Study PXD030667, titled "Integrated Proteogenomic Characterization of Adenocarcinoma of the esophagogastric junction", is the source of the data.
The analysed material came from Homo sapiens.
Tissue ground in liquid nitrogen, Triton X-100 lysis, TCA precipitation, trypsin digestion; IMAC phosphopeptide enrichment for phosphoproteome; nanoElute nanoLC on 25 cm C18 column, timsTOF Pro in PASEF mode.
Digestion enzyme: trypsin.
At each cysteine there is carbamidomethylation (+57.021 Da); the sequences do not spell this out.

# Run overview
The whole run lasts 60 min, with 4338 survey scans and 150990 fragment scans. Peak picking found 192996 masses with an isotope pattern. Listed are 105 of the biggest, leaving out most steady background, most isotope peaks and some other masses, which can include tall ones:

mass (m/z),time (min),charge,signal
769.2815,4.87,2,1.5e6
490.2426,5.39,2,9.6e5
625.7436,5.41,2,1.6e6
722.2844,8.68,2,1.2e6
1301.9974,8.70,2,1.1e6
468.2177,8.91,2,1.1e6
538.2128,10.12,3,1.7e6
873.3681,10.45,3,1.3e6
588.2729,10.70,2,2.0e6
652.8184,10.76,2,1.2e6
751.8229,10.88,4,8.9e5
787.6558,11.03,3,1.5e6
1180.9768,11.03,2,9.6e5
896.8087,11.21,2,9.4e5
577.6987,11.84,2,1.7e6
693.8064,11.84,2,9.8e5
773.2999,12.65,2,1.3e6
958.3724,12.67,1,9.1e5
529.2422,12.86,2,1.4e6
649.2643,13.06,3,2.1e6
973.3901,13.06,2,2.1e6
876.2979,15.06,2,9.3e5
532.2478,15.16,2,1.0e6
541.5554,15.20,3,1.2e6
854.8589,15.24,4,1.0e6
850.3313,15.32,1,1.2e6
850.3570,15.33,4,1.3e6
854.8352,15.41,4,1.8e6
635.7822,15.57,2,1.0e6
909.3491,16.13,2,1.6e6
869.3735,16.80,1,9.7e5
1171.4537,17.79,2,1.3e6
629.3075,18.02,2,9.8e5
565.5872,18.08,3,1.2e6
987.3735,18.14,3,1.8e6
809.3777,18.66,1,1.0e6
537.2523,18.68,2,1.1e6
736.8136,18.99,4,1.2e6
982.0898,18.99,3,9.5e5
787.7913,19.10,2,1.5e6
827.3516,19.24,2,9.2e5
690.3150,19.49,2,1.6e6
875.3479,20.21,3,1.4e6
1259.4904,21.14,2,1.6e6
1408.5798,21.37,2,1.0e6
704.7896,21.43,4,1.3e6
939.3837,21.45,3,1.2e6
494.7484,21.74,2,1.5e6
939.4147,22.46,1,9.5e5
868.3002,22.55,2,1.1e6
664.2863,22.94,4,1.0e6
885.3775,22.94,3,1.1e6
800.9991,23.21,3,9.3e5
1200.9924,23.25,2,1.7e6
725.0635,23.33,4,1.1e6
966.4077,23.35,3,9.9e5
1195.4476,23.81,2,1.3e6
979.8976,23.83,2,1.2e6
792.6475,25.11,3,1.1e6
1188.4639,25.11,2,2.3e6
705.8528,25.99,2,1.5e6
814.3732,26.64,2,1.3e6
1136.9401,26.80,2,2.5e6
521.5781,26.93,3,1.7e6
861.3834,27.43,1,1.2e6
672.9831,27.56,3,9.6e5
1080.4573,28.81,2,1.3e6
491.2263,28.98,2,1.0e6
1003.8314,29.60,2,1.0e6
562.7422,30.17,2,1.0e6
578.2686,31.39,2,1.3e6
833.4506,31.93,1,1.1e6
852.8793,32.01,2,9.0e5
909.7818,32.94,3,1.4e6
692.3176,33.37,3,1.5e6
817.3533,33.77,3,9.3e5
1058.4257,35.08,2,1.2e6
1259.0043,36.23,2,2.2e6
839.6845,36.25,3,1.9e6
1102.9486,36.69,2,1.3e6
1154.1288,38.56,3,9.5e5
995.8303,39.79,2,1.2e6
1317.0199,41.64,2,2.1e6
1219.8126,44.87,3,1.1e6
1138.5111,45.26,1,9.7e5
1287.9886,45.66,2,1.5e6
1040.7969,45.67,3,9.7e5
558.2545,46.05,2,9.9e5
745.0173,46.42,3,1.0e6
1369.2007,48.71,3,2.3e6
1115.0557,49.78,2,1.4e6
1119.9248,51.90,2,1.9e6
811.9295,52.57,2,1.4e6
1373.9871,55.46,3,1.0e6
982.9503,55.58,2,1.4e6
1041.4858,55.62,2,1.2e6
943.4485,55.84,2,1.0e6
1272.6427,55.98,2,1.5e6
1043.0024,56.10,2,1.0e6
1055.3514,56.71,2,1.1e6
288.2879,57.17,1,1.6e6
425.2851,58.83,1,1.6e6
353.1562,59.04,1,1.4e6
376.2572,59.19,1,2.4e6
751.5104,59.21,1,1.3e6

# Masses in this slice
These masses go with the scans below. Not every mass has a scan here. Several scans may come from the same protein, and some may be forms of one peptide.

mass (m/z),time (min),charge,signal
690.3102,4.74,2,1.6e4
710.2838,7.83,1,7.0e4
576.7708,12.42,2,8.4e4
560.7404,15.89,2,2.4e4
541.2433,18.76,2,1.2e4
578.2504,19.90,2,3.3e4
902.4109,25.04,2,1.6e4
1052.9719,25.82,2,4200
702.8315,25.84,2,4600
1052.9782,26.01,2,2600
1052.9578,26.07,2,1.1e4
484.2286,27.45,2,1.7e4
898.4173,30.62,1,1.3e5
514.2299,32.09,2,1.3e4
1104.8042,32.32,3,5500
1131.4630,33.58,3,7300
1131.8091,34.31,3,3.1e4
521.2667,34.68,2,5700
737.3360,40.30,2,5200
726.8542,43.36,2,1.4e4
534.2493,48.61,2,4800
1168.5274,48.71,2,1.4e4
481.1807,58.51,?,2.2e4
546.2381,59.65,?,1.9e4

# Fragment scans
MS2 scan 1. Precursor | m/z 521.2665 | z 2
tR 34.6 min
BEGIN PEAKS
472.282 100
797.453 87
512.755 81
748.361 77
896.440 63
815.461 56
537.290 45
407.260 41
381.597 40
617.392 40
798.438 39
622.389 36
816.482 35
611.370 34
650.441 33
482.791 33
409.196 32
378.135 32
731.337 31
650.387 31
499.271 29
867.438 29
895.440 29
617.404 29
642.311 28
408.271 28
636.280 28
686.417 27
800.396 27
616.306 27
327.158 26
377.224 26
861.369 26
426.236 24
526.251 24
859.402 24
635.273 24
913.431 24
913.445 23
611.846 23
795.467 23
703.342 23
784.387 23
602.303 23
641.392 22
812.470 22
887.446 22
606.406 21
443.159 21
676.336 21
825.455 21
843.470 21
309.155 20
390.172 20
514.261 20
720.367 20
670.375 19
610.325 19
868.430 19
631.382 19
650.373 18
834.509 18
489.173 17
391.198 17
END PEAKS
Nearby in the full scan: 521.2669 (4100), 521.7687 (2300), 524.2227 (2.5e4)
Best hit: KES(ph)PLLFK, 80%
Source protein: Moesin (MSN, P26038), if the peptide is right
Peak annotations: 407.260 (y3); 472.282 (precursor-H3PO4²⁺); 512.755 (precursor-NH3²⁺); 617.404 (y5); 635.273 (b5); 650.387 (b6-H3PO4); 686.417 (y6-H3PO4); 720.367 (a6); 731.337 (b6-NH3); 748.361 (b6); 784.387 (y6); 797.453 (b7-H3PO4); 815.461 (y7-H3PO4); 867.438 (a7); 895.440 (b7); 913.445 (y7)

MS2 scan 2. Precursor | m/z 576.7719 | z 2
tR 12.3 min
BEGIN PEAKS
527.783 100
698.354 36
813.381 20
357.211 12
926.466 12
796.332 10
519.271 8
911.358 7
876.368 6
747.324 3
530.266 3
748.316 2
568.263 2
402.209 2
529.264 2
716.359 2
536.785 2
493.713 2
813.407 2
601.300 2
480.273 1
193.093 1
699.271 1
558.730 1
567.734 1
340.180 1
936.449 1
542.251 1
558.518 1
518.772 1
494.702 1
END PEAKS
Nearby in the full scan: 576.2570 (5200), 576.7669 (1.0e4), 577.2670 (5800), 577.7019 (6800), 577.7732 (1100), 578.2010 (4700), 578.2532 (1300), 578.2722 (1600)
Best hit: KLDPAQS(ph)ASR, 50%; or KLDPAQSAS(ph)R, 45%
The site of the modification is ambiguous.
Source protein: Spectrin alpha chain, non-erythrocytic 1 (SPTAN1, Q13813)
Peak annotations (best match): 340.180 (b3-NH3); 357.211 (b3); 402.209 (y4-H3PO4); 527.783 (precursor-H3PO4²⁺); 530.266 (y5-H3PO4); 568.263 (precursor-NH3²⁺); 601.300 (y6-H3PO4); 698.354 (y7-H3PO4); 699.271 (y6); 796.332 (y7); 813.381 (y8-H3PO4); 911.358 (y8); 926.466 (y9-H3PO4)

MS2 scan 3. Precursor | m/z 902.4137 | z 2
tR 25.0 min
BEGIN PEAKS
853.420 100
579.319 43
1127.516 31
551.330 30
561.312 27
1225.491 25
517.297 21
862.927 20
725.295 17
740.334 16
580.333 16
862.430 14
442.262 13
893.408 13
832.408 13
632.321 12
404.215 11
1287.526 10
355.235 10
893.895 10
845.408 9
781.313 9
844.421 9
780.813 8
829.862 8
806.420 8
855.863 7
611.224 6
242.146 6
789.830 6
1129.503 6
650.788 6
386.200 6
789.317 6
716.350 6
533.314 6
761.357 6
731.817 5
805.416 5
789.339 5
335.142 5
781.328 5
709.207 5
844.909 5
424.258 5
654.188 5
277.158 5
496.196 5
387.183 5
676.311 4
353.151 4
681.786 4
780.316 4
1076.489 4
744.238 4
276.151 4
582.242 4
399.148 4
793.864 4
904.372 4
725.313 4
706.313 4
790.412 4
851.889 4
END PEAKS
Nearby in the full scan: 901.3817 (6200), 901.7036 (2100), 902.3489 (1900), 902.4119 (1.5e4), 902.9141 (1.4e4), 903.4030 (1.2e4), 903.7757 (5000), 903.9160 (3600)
Best hit: LIQSHPES(ph)AEDLQEK, 99%
Source protein: Spectrin alpha chain, non-erythrocytic 1 (SPTAN1, Q13813)
Peak annotations: 242.146 (internal IQ); 276.151 (y2); 355.235 (b3); 386.200 (y3-H2O); 387.183 (y3-NH3); 404.215 (y3); 424.258 (b4-H2O); 442.262 (b4); 517.297 (y4); 551.330 (a5); 561.312 (b5-H2O); 579.319 (b5); 632.321 (y5); 676.311 (y12-H3PO4²⁺); 681.786 (y11²⁺); 709.207 (internal PES(ph)AED); 725.295 (y12²⁺); 740.334 (y13-H3PO4²⁺); 761.357 (y6); 780.316 (y13-H2O²⁺); 780.813 (y13-NH3²⁺); 781.313 (y13-NH3²⁺ M+1); 789.317 (y13²⁺); 805.416 (b7); 832.408 (y7); 853.420 (precursor-H3PO4²⁺); 893.408 (precursor-H2O²⁺); 893.895 (precursor-NH3²⁺); 1127.516 (y10-H3PO4); 1225.491 (y10); 1287.526 (b11)

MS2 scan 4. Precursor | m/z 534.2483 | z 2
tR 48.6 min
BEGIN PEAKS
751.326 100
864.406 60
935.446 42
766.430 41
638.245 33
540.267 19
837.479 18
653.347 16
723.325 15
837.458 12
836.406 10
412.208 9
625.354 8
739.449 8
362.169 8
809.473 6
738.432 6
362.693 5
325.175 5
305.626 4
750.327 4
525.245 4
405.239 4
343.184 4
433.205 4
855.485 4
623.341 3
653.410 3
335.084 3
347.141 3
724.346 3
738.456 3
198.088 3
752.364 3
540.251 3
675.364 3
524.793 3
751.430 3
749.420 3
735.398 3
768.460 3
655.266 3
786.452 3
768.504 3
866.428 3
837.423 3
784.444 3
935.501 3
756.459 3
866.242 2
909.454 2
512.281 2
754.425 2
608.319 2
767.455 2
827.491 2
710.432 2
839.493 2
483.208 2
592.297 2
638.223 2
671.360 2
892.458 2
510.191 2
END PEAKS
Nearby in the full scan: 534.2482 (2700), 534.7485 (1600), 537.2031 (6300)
Best hit: RWS(ph)QLLAN, 98%
Source protein: Spectrin alpha chain, non-erythrocytic 1 (SPTAN1, Q13813)
Peak annotations: 325.175 (b2-H2O); 343.184 (b2); 412.208 (b3-H3PO4); 510.191 (b3); 525.245 (precursor-H2O²⁺); 540.267 (b4-H3PO4); 638.245 (b4); 653.347 (b5-H3PO4); 751.326 (b5); 766.430 (b6-H3PO4); 837.479 (b7-H3PO4); 864.406 (b6); 935.446 (b7)

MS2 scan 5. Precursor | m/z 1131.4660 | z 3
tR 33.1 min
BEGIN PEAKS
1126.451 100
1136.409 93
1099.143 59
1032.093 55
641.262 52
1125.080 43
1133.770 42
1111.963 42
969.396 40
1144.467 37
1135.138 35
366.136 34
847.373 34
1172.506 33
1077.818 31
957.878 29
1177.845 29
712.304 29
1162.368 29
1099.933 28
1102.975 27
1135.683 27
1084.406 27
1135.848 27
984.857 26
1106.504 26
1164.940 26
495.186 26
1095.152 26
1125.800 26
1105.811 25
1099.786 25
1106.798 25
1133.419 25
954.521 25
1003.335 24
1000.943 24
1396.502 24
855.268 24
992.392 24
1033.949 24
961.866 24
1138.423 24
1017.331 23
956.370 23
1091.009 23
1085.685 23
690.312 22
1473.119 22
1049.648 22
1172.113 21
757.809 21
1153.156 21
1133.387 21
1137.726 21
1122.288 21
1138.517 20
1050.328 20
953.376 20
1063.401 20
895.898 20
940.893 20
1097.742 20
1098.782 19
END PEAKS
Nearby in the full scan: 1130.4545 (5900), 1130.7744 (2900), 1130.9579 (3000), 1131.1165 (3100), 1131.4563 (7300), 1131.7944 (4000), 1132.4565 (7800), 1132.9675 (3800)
Best hit: TAMSTPHVAEPAENEQDEQDENGAEAS(ph)ADLR, 55%
Source protein: Moesin (MSN, P26038), if the peptide is right
Peak annotations: 641.262 (y5); 712.304 (y6); 847.373 (b16²⁺); 895.898 (b17-H2O²⁺); 969.396 (y9); 1125.800 (precursor-NH3³⁺)

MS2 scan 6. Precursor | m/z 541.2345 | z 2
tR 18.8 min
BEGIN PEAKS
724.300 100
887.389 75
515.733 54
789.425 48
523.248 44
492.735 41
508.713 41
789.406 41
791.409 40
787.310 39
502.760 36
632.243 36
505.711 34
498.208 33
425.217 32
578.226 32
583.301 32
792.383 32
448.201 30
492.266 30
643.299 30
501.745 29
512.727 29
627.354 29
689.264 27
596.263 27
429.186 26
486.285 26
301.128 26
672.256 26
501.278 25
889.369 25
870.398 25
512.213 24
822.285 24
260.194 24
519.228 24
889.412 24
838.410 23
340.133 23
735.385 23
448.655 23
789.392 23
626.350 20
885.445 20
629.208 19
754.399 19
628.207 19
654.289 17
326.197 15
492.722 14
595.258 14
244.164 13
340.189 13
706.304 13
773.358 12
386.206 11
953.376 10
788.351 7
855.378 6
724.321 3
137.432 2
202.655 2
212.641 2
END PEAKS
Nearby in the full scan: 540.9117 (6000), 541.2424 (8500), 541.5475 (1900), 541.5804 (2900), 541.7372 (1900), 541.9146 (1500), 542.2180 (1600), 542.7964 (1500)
Best hit: GHYAS(ph)PEIK, 99%
Source protein: Spectrin alpha chain, non-erythrocytic 1 (SPTAN1, Q13813)
Peak annotations: 260.194 (y2); 340.133 (b3-H2O); 429.186 (b4); 486.285 (y4); 498.208 (b5-H3PO4); 512.727 (y8²⁺); 595.258 (b6-H3PO4); 626.350 (y6-H3PO4); 706.304 (y6-H2O); 724.300 (b7-H3PO4); 724.321 (y6); 789.406 (y7-H3PO4); 822.285 (b7); 887.389 (y7)

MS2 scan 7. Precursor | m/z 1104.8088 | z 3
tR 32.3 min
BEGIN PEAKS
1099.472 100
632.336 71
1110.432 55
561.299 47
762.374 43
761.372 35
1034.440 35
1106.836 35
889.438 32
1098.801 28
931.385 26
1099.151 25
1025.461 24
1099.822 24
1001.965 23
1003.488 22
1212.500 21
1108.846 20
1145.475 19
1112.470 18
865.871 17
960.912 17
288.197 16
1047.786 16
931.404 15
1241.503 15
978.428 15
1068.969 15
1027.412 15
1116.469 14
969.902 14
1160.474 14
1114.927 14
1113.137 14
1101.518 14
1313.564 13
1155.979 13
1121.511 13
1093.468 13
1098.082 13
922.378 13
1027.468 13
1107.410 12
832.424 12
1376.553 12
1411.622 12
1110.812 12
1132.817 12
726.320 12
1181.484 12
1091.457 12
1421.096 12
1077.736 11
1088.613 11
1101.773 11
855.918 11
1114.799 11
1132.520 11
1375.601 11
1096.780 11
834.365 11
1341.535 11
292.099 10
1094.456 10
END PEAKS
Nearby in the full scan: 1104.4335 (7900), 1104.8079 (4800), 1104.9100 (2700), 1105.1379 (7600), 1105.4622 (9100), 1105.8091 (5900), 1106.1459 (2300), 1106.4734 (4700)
Best hit: TAMSTPHVAEPAENEQDEQDENGAEASADLR, 90%
Source protein: Moesin (MSN, P26038)
Peak annotations: 561.299 (y5); 632.336 (y6); 726.320 (b7); 761.372 (y7); 832.424 (y8); 865.871 (y16-NH3²⁺); 889.438 (y9); 960.912 (b18-NH3²⁺); 1003.488 (y10); 1025.461 (b10); 1098.801 (precursor-H2O³⁺); 1099.151 (precursor-NH3³⁺); 1132.520 (y11); 1212.500 (b22²⁺); 1375.601 (y13); 1376.553 (b26²⁺)

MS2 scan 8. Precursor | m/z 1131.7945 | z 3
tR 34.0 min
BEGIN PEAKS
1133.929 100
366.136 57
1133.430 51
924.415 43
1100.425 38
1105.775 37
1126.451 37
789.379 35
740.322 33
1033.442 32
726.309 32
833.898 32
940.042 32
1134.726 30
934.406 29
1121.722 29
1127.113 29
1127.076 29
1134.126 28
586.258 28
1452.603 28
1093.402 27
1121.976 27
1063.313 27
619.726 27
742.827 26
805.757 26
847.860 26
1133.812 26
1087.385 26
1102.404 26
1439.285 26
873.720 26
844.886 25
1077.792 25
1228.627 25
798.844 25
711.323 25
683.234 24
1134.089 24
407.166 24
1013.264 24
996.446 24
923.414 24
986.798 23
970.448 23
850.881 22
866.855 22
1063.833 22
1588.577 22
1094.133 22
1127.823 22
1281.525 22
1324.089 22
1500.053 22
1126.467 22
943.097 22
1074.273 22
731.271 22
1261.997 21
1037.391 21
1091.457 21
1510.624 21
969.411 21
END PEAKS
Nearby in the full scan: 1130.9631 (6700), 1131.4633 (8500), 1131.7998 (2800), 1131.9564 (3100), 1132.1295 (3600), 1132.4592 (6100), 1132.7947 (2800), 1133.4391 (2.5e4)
Best hit: TAMSTPHVAEPAENEQDEQDENGAEAS(ph)ADLR via the M+1 peak, 20%; or TAMSTPHVAEPAENEQDEQDEN(deam)GAEAS(ph)ADLR, 15%; or THTGERPY(ph)ECTECGRTFSDISNFGAHQR, 15%
Source protein: Moesin (MSN, P26038), if the peptide is right
Peak annotations (best match): 969.411 (y9); 1033.442 (b19²⁺); 1100.425 (y19²⁺); 1452.603 (y27-H3PO4²⁺)

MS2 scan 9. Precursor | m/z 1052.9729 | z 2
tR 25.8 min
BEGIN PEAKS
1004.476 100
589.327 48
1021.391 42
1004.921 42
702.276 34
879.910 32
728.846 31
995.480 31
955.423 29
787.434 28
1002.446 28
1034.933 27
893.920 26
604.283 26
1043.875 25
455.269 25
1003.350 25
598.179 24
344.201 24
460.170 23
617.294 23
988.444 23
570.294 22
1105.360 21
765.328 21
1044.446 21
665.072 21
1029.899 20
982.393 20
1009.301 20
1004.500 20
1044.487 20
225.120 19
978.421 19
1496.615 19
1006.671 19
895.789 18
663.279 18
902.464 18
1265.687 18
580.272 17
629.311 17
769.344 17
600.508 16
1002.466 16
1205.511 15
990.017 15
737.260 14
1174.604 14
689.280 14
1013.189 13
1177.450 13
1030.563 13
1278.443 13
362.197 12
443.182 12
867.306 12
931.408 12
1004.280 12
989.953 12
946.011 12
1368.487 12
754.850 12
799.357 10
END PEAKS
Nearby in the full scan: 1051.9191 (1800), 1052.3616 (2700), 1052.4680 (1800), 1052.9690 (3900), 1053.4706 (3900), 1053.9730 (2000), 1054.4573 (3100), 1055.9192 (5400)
Best hit: LQTASDES(ph)YKDPTNIQSK, 35%; or LQTAS(ph)DESYKDPTNIQSK, 30%; or LQT(ph)ASDESYKDPTNIQSK, 25%
The site of the modification is ambiguous.
Source protein: Spectrin alpha chain, non-erythrocytic 1 (SPTAN1, Q13813)
Peak annotations (best match): 225.120 (b2-NH3); 362.197 (y3); 589.327 (y5); 787.434 (y7); 902.464 (y8); 1030.563 (y9); 1044.446 (precursor-NH3²⁺)

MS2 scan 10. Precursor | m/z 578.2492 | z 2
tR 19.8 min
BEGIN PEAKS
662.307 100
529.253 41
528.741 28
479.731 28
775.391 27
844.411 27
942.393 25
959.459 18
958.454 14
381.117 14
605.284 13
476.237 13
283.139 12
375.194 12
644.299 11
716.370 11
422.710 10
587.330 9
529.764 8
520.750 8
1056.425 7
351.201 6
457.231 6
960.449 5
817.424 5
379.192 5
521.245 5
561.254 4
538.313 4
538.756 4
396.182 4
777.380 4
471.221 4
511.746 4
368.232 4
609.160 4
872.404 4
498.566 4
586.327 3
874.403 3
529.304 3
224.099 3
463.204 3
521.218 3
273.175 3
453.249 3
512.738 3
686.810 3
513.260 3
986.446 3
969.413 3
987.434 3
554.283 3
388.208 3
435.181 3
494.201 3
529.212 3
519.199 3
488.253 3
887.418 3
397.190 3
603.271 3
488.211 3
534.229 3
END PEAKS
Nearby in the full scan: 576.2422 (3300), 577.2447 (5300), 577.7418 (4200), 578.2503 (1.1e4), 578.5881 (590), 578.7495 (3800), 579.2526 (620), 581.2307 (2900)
Best hit: VNS(ph)LGETAER, 99%
Source protein: Spectrin alpha chain, non-erythrocytic 1 (SPTAN1, Q13813)
Peak annotations: 283.139 (b3-H3PO4); 375.194 (y3); 379.192 (y7-H2O²⁺); 381.117 (b3); 388.208 (y7²⁺); 422.710 (y8-H3PO4²⁺); 453.249 (b5-H3PO4); 476.237 (y4); 479.731 (y9-H3PO4²⁺); 494.201 (b4); 605.284 (y5); 644.299 (y6-H2O); 662.307 (y6); 775.391 (y7); 844.411 (y8-H3PO4); 942.393 (y8); 958.454 (y9-H3PO4); 1056.425 (y9)

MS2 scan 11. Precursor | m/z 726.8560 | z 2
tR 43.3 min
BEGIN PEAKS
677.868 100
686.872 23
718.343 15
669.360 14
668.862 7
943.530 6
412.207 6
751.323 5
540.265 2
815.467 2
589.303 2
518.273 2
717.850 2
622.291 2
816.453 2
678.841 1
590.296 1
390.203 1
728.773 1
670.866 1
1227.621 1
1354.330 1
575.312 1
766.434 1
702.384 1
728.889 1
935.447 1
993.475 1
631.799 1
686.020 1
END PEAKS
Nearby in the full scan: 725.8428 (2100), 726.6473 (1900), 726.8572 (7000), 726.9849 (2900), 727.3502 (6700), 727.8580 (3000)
Best hit: RWS(ph)QLLANSAAR, 90%
Source protein: Spectrin alpha chain, non-erythrocytic 1 (SPTAN1, Q13813)
Peak annotations: 412.207 (b3-H3PO4); 518.273 (y5); 540.265 (b4-H3PO4); 589.303 (y6); 677.868 (precursor-H3PO4²⁺); 702.384 (y7); 717.850 (precursor-H2O²⁺); 718.343 (precursor-NH3²⁺); 751.323 (b5); 766.434 (b6-H3PO4); 815.467 (y8); 935.447 (b7); 943.530 (y9)

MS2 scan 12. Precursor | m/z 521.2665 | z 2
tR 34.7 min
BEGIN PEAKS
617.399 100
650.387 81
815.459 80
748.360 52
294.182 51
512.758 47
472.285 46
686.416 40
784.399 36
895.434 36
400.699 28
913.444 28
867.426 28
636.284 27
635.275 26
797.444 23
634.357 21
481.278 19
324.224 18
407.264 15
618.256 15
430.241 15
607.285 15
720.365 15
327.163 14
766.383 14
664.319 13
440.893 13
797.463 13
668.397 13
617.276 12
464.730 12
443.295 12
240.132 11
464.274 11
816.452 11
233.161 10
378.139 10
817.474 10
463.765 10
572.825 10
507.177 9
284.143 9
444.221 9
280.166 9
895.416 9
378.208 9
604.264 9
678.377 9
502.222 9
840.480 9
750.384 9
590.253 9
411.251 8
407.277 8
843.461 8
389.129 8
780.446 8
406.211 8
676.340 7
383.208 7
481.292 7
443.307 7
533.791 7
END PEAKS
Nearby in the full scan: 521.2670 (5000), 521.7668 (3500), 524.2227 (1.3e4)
Best hit: KES(ph)PLLFK, 90%
Source protein: Moesin (MSN, P26038)
Peak annotations: 240.132 (b2-H2O); 294.182 (y2); 327.163 (b3-H3PO4); 378.139 (internal S(ph)PL); 407.264 (y3); 472.285 (precursor-H3PO4²⁺); 512.758 (precursor-NH3²⁺); 607.285 (a5); 617.276 (b5-H2O); 617.399 (y5); 618.256 (b5-NH3); 635.275 (b5); 650.387 (b6-H3PO4); 686.416 (y6-H3PO4); 720.365 (a6); 748.360 (b6); 766.383 (y6-H2O); 784.399 (y6); 797.463 (b7-H3PO4); 815.459 (y7-H3PO4); 895.434 (b7); 913.444 (y7)

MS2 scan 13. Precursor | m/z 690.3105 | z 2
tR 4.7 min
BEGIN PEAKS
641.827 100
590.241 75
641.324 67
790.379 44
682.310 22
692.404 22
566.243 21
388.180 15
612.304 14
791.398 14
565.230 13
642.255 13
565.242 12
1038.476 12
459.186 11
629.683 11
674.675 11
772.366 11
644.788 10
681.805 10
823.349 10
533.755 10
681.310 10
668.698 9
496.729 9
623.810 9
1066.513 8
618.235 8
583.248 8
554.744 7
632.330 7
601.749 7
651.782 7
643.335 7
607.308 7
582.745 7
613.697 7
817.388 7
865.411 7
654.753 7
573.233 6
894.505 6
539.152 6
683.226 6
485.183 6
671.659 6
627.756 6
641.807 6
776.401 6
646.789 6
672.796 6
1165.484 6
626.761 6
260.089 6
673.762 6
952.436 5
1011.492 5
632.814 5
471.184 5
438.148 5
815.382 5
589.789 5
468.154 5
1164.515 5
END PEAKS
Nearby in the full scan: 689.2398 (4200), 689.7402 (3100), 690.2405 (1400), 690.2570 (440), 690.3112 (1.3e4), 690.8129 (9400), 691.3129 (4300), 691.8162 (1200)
Best hit: SKGDSDPKPGS(ph)PK, 99%
Source protein: PHD finger protein 20 (PHF20, Q9BVI0)
Peak annotations: 388.180 (b4); 496.729 (y9²⁺); 533.755 (y11-H3PO4²⁺); 565.242 (y5); 582.745 (y11²⁺); 583.248 (y11²⁺ M+1); 590.241 (b6); 641.324 (precursor-H3PO4²⁺); 641.827 (precursor-H3PO4²⁺ M+1); 646.789 (y12²⁺); 681.310 (precursor-H2O²⁺); 681.805 (precursor-NH3²⁺); 692.404 (y7-H3PO4); 772.366 (y7-H2O); 790.379 (y7); 815.382 (b8); 952.436 (b10-NH3); 1038.476 (b11-H3PO4); 1066.513 (y11-H3PO4); 1164.515 (y11)

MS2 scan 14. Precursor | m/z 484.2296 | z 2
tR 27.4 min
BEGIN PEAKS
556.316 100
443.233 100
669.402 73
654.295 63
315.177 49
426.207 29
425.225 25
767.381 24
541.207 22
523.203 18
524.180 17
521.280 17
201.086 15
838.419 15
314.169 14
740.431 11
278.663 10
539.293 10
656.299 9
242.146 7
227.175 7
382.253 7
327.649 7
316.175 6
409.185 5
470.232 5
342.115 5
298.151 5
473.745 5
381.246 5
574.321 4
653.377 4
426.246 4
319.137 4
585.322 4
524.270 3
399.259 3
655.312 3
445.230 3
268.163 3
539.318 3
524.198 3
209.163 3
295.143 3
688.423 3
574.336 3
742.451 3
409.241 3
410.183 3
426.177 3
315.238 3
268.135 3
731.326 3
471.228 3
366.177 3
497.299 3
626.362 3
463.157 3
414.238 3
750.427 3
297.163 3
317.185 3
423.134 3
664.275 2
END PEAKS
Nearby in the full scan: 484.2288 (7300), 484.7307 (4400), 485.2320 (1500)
Best hit: EALLQAS(ph)R, 99%
Source protein: Moesin (MSN, P26038)
Peak annotations: 201.086 (b2); 227.175 (internal LL); 278.663 (y5-H3PO4²⁺); 314.169 (b3); 315.177 (y3-H3PO4); 319.137 (y5-NH3²⁺); 327.649 (y5²⁺); 342.115 (y2); 409.241 (b4-H2O); 443.233 (y4-H3PO4); 523.203 (y4-H2O); 524.180 (y4-NH3); 541.207 (y4); 556.316 (y5-H3PO4); 626.362 (b6); 654.295 (y5); 669.402 (y6-H3PO4); 740.431 (y7-H3PO4); 767.381 (y6); 838.419 (y7)

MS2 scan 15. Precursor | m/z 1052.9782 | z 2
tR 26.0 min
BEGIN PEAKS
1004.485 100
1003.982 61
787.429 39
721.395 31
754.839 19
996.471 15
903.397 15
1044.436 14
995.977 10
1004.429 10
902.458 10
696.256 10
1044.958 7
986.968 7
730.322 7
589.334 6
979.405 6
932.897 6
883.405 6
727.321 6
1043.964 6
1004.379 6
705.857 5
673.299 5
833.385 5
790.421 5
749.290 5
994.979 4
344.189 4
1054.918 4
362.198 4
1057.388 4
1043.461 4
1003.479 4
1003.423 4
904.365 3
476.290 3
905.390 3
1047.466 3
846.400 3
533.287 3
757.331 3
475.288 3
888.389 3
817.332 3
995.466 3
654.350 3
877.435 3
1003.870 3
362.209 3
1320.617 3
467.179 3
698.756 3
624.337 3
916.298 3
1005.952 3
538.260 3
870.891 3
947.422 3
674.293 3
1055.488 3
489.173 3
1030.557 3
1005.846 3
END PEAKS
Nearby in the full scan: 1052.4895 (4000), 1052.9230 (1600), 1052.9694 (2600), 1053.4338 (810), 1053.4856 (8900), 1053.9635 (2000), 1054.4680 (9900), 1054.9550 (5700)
Best hit: LQTAS(ph)DESYKDPTNIQSK, 45%; or LQT(ph)ASDESYKDPTNIQSK, 40%; or LQTASDES(ph)YKDPTNIQSK, 10%
The site of the modification is ambiguous.
Source protein: Spectrin alpha chain, non-erythrocytic 1 (SPTAN1, Q13813)
Peak annotations (best match): 344.189 (y3-H2O); 362.198 (y3); 475.288 (y4); 589.334 (y5); 696.256 (b6); 727.321 (b7-H3PO4); 787.429 (y7); 883.405 (y16-H3PO4²⁺); 902.458 (y8); 1003.982 (precursor-H3PO4²⁺); 1004.485 (precursor-H3PO4²⁺ M+1); 1030.557 (y9); 1043.964 (precursor-H2O²⁺); 1057.388 (b9-H2O)

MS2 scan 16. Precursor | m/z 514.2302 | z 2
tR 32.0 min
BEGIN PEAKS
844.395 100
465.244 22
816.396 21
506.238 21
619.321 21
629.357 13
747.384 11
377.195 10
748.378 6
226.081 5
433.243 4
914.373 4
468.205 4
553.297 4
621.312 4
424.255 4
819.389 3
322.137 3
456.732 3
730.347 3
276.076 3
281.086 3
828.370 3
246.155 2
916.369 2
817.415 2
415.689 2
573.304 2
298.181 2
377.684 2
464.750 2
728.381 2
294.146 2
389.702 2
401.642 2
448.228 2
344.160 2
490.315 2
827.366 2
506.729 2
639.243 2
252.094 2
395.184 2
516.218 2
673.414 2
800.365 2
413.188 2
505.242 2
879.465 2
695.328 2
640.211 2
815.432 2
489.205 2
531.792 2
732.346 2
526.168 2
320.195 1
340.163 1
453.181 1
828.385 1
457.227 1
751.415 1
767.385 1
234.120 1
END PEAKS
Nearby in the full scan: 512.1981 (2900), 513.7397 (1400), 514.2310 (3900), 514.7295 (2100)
Best hit: IS(ph)QLEMAR, 99%
Source protein: Moesin (MSN, P26038)
Peak annotations: 246.155 (y2); 281.086 (b2); 377.195 (y3); 424.255 (b4-H3PO4); 465.244 (precursor-H3PO4²⁺); 506.238 (y4); 553.297 (b5-H3PO4); 619.321 (y5); 730.347 (y6-NH3); 747.384 (y6); 816.396 (y7-H3PO4); 914.373 (y7)

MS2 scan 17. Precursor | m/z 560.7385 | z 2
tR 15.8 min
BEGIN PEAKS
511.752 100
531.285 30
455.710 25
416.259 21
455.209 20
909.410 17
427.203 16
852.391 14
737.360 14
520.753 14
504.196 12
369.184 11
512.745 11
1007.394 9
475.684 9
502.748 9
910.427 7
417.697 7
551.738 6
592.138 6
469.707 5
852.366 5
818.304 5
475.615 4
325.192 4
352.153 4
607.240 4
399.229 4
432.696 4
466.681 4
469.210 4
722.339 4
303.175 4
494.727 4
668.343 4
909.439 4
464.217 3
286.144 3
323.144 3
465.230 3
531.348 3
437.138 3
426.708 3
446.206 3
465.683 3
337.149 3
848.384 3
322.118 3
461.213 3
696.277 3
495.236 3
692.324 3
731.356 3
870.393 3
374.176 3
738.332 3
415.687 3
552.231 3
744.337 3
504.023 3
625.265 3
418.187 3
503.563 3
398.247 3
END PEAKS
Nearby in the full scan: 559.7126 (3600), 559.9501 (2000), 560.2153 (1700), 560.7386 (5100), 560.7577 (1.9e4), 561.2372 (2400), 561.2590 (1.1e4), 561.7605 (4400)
Best hit: LGDS(ph)HDLQR, 99%
Source protein: Spectrin alpha chain, non-erythrocytic 1 (SPTAN1, Q13813)
Peak annotations: 286.144 (b3); 303.175 (y2); 369.184 (y6-H3PO4²⁺); 398.247 (y3-H2O); 399.229 (y3-NH3); 416.259 (y3); 426.708 (y7-H3PO4²⁺); 455.209 (y8-H3PO4²⁺); 466.681 (y7-H2O²⁺); 475.684 (y7²⁺); 504.196 (y8²⁺); 511.752 (precursor-H3PO4²⁺); 531.285 (y4); 551.738 (precursor-H2O²⁺); 552.231 (precursor-NH3²⁺); 607.240 (b6-H3PO4); 668.343 (y5); 737.360 (y6-H3PO4); 818.304 (b7); 848.384 (b8-H3PO4); 852.391 (y7-H3PO4); 909.410 (y8-H3PO4); 1007.394 (y8)

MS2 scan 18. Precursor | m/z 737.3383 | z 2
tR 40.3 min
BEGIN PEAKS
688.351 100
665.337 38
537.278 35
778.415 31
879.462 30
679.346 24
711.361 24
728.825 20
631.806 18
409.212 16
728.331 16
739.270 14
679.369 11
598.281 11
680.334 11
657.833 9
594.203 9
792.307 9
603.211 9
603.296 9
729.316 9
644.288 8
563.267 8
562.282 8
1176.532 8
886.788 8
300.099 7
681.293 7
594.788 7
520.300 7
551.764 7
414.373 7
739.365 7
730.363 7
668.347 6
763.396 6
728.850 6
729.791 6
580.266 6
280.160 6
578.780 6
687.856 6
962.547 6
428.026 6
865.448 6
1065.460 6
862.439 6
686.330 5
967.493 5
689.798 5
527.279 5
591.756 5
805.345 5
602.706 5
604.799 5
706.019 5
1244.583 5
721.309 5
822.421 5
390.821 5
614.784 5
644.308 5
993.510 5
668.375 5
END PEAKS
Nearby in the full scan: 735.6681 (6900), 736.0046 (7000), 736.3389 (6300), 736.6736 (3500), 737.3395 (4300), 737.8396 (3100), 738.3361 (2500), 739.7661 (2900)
Best hit: LGES(ph)QTLQQFSR, 99%
Source protein: Spectrin alpha chain, non-erythrocytic 1 (SPTAN1, Q13813)
Peak annotations: 409.212 (y3); 537.278 (y4); 598.281 (b6-H3PO4); 603.296 (y10-H3PO4²⁺); 631.806 (y11-H3PO4²⁺); 665.337 (y5); 688.351 (precursor-H3PO4²⁺); 711.361 (b7-H3PO4); 728.331 (precursor-H2O²⁺); 728.825 (precursor-NH3²⁺); 778.415 (y6); 792.307 (b7-NH3); 862.439 (y7-NH3); 879.462 (y7); 967.493 (b9-H3PO4); 1065.460 (b9)

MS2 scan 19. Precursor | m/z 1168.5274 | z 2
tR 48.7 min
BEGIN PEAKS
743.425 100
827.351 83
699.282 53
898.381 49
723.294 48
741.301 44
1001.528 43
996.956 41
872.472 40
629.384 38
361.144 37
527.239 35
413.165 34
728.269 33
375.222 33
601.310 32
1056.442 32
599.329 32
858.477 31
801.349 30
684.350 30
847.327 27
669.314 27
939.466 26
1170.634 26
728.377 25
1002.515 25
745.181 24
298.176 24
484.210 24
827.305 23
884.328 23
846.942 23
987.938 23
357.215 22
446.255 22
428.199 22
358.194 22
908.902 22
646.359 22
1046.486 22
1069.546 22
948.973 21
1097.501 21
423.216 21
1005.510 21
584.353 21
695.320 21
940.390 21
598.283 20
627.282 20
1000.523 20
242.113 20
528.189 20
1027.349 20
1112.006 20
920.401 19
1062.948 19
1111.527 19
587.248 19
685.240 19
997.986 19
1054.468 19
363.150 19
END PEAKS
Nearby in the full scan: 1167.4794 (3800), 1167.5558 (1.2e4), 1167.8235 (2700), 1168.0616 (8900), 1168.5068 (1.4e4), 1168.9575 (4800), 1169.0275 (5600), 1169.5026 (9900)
Best hit: VEDPEEGAAASIS(ph)QEPSLADIK, 85%; or VEDPEEGAAAS(ph)ISQEPSLADIK, 15%
The site of the modification is ambiguous.
Source protein: Isoform 2 of Solute carrier family 12 member 6 (SLC12A6, Q9UHW9-2) (or a close relative)
Peak annotations (best match): 298.176 (internal PSL); 357.215 (y3-H2O); 358.194 (y3-NH3); 375.222 (y3); 413.165 (internal PEEG); 446.255 (y4); 699.282 (b6); 743.425 (y7); 872.472 (y8); 898.381 (b9); 987.938 (y19-H2O²⁺); 996.956 (y19²⁺); 1000.523 (y9); 1054.468 (y20²⁺); 1056.442 (b11); 1069.546 (y10-H3PO4)

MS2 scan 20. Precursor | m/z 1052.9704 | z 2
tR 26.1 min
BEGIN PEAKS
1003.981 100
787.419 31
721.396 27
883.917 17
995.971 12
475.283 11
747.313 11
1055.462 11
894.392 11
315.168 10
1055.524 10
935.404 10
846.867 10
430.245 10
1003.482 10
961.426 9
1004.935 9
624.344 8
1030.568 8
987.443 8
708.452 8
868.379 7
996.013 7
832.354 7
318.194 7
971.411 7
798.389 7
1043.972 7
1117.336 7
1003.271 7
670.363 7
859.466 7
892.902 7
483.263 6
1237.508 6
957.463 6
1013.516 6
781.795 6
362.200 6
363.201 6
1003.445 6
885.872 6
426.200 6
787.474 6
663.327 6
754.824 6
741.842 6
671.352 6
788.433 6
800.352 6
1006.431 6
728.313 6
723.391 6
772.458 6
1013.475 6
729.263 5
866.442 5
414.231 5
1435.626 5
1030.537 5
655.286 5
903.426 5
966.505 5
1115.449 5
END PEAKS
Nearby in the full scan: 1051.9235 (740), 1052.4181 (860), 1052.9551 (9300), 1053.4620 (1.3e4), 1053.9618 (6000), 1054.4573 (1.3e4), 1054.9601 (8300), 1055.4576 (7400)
Best hit: LQTAS(ph)DESYKDPTNIQSK, 30%; or LQTASDESY(ph)KDPTNIQSK, 30%; or LQTASDES(ph)YKDPTNIQSK, 25%
The site of the modification is ambiguous.
Source protein: Spectrin alpha chain, non-erythrocytic 1 (SPTAN1, Q13813)
Peak annotations (best match): 362.200 (y3); 414.231 (b4); 475.283 (y4); 787.419 (y7); 1003.981 (precursor-H3PO4²⁺); 1013.516 (y9-NH3); 1030.537 (y9)

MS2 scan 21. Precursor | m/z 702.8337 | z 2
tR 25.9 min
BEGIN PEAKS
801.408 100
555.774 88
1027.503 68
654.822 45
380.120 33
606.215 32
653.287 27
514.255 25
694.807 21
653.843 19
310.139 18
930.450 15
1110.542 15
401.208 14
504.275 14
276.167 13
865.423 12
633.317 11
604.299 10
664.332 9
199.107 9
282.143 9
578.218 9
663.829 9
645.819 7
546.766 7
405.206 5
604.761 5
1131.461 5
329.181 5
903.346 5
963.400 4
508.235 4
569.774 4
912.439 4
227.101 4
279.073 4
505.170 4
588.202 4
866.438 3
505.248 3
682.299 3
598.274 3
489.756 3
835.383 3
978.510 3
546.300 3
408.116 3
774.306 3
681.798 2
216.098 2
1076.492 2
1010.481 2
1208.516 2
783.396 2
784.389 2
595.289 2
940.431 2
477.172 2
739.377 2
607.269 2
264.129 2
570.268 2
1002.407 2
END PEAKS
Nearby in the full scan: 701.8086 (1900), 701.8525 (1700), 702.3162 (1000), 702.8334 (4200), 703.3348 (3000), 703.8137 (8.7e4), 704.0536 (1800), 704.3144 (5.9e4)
Best hit: SQLLGS(ph)AHEVQR, 90%
Source protein: Spectrin alpha chain, non-erythrocytic 1 (SPTAN1, Q13813)
Peak annotations: 216.098 (b2); 329.181 (b3); 489.756 (y9-H3PO4²⁺); 514.255 (y4-NH3); 546.300 (y10-H3PO4²⁺); 595.289 (y10²⁺); 607.269 (b11-NH3²⁺); 653.843 (precursor-H3PO4²⁺); 739.377 (y6); 865.423 (y8-H3PO4); 963.400 (y8); 978.510 (y9-H3PO4); 1076.492 (y9)

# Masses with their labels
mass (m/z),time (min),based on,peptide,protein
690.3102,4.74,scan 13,SKGDSDPKPGS(ph)PK,PHF20
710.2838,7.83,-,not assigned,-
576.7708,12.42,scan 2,KLDPAQS(ph)ASR (site uncertain),SPTAN1
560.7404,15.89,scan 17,LGDS(ph)HDLQR,SPTAN1
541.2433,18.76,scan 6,GHYAS(ph)PEIK,SPTAN1
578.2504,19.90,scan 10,VNS(ph)LGETAER,SPTAN1
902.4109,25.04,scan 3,LIQSHPES(ph)AEDLQEK,SPTAN1
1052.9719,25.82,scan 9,LQTASDES(ph)YKDPTNIQSK (site uncertain),SPTAN1
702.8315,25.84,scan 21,SQLLGS(ph)AHEVQR,SPTAN1
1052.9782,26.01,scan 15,LQTAS(ph)DESYKDPTNIQSK (site uncertain),SPTAN1
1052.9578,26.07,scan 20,LQTAS(ph)DESYKDPTNIQSK (site uncertain),SPTAN1
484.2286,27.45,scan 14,EALLQAS(ph)R,MSN
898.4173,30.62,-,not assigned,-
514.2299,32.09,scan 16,IS(ph)QLEMAR,MSN
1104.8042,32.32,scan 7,TAMSTPHVAEPAENEQDEQDENGAEASADLR,MSN
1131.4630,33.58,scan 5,TAMSTPHVAEPAENEQDEQDENGAEAS(ph)ADLR (uncertain),"MSN, if the peptide is right"
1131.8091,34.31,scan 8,TAMSTPHVAEPAENEQDEQDENGAEAS(ph)ADLR via the M+1 peak (only a guess),"MSN, if the peptide is right"
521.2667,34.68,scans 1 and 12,KES(ph)PLLFK,MSN
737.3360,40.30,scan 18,LGES(ph)QTLQQFSR,SPTAN1
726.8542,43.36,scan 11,RWS(ph)QLLANSAAR,SPTAN1
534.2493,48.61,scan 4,RWS(ph)QLLAN,SPTAN1
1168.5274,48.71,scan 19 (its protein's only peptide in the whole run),VEDPEEGAAASIS(ph)QEPSLADIK (site uncertain),SLC12A6 (or a close relative) (rests on one peptide)
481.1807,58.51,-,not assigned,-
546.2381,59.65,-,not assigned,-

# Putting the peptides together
- Scans 2, 3, 4, 6, 9, 10, 11, 15, 17, 18, 20 and 21: 10 peptides of Spectrin alpha chain, non-erythrocytic 1 (SPTAN1, Q13813). These scans cover residues 1023-1032, 1226-1237, 1289-1313, 1335-1343, 1409-1417, 1547-1558, 1571-1588 and 2064-2075 of its 2472 residues.
- Scans 7, 12, 14 and 16: 4 peptides of Moesin (MSN, P26038). These scans cover residues 72-79, 401-408, 428-435 and 465-495 of its 577 residues. Scans 1, 5 and 8 may belong here too.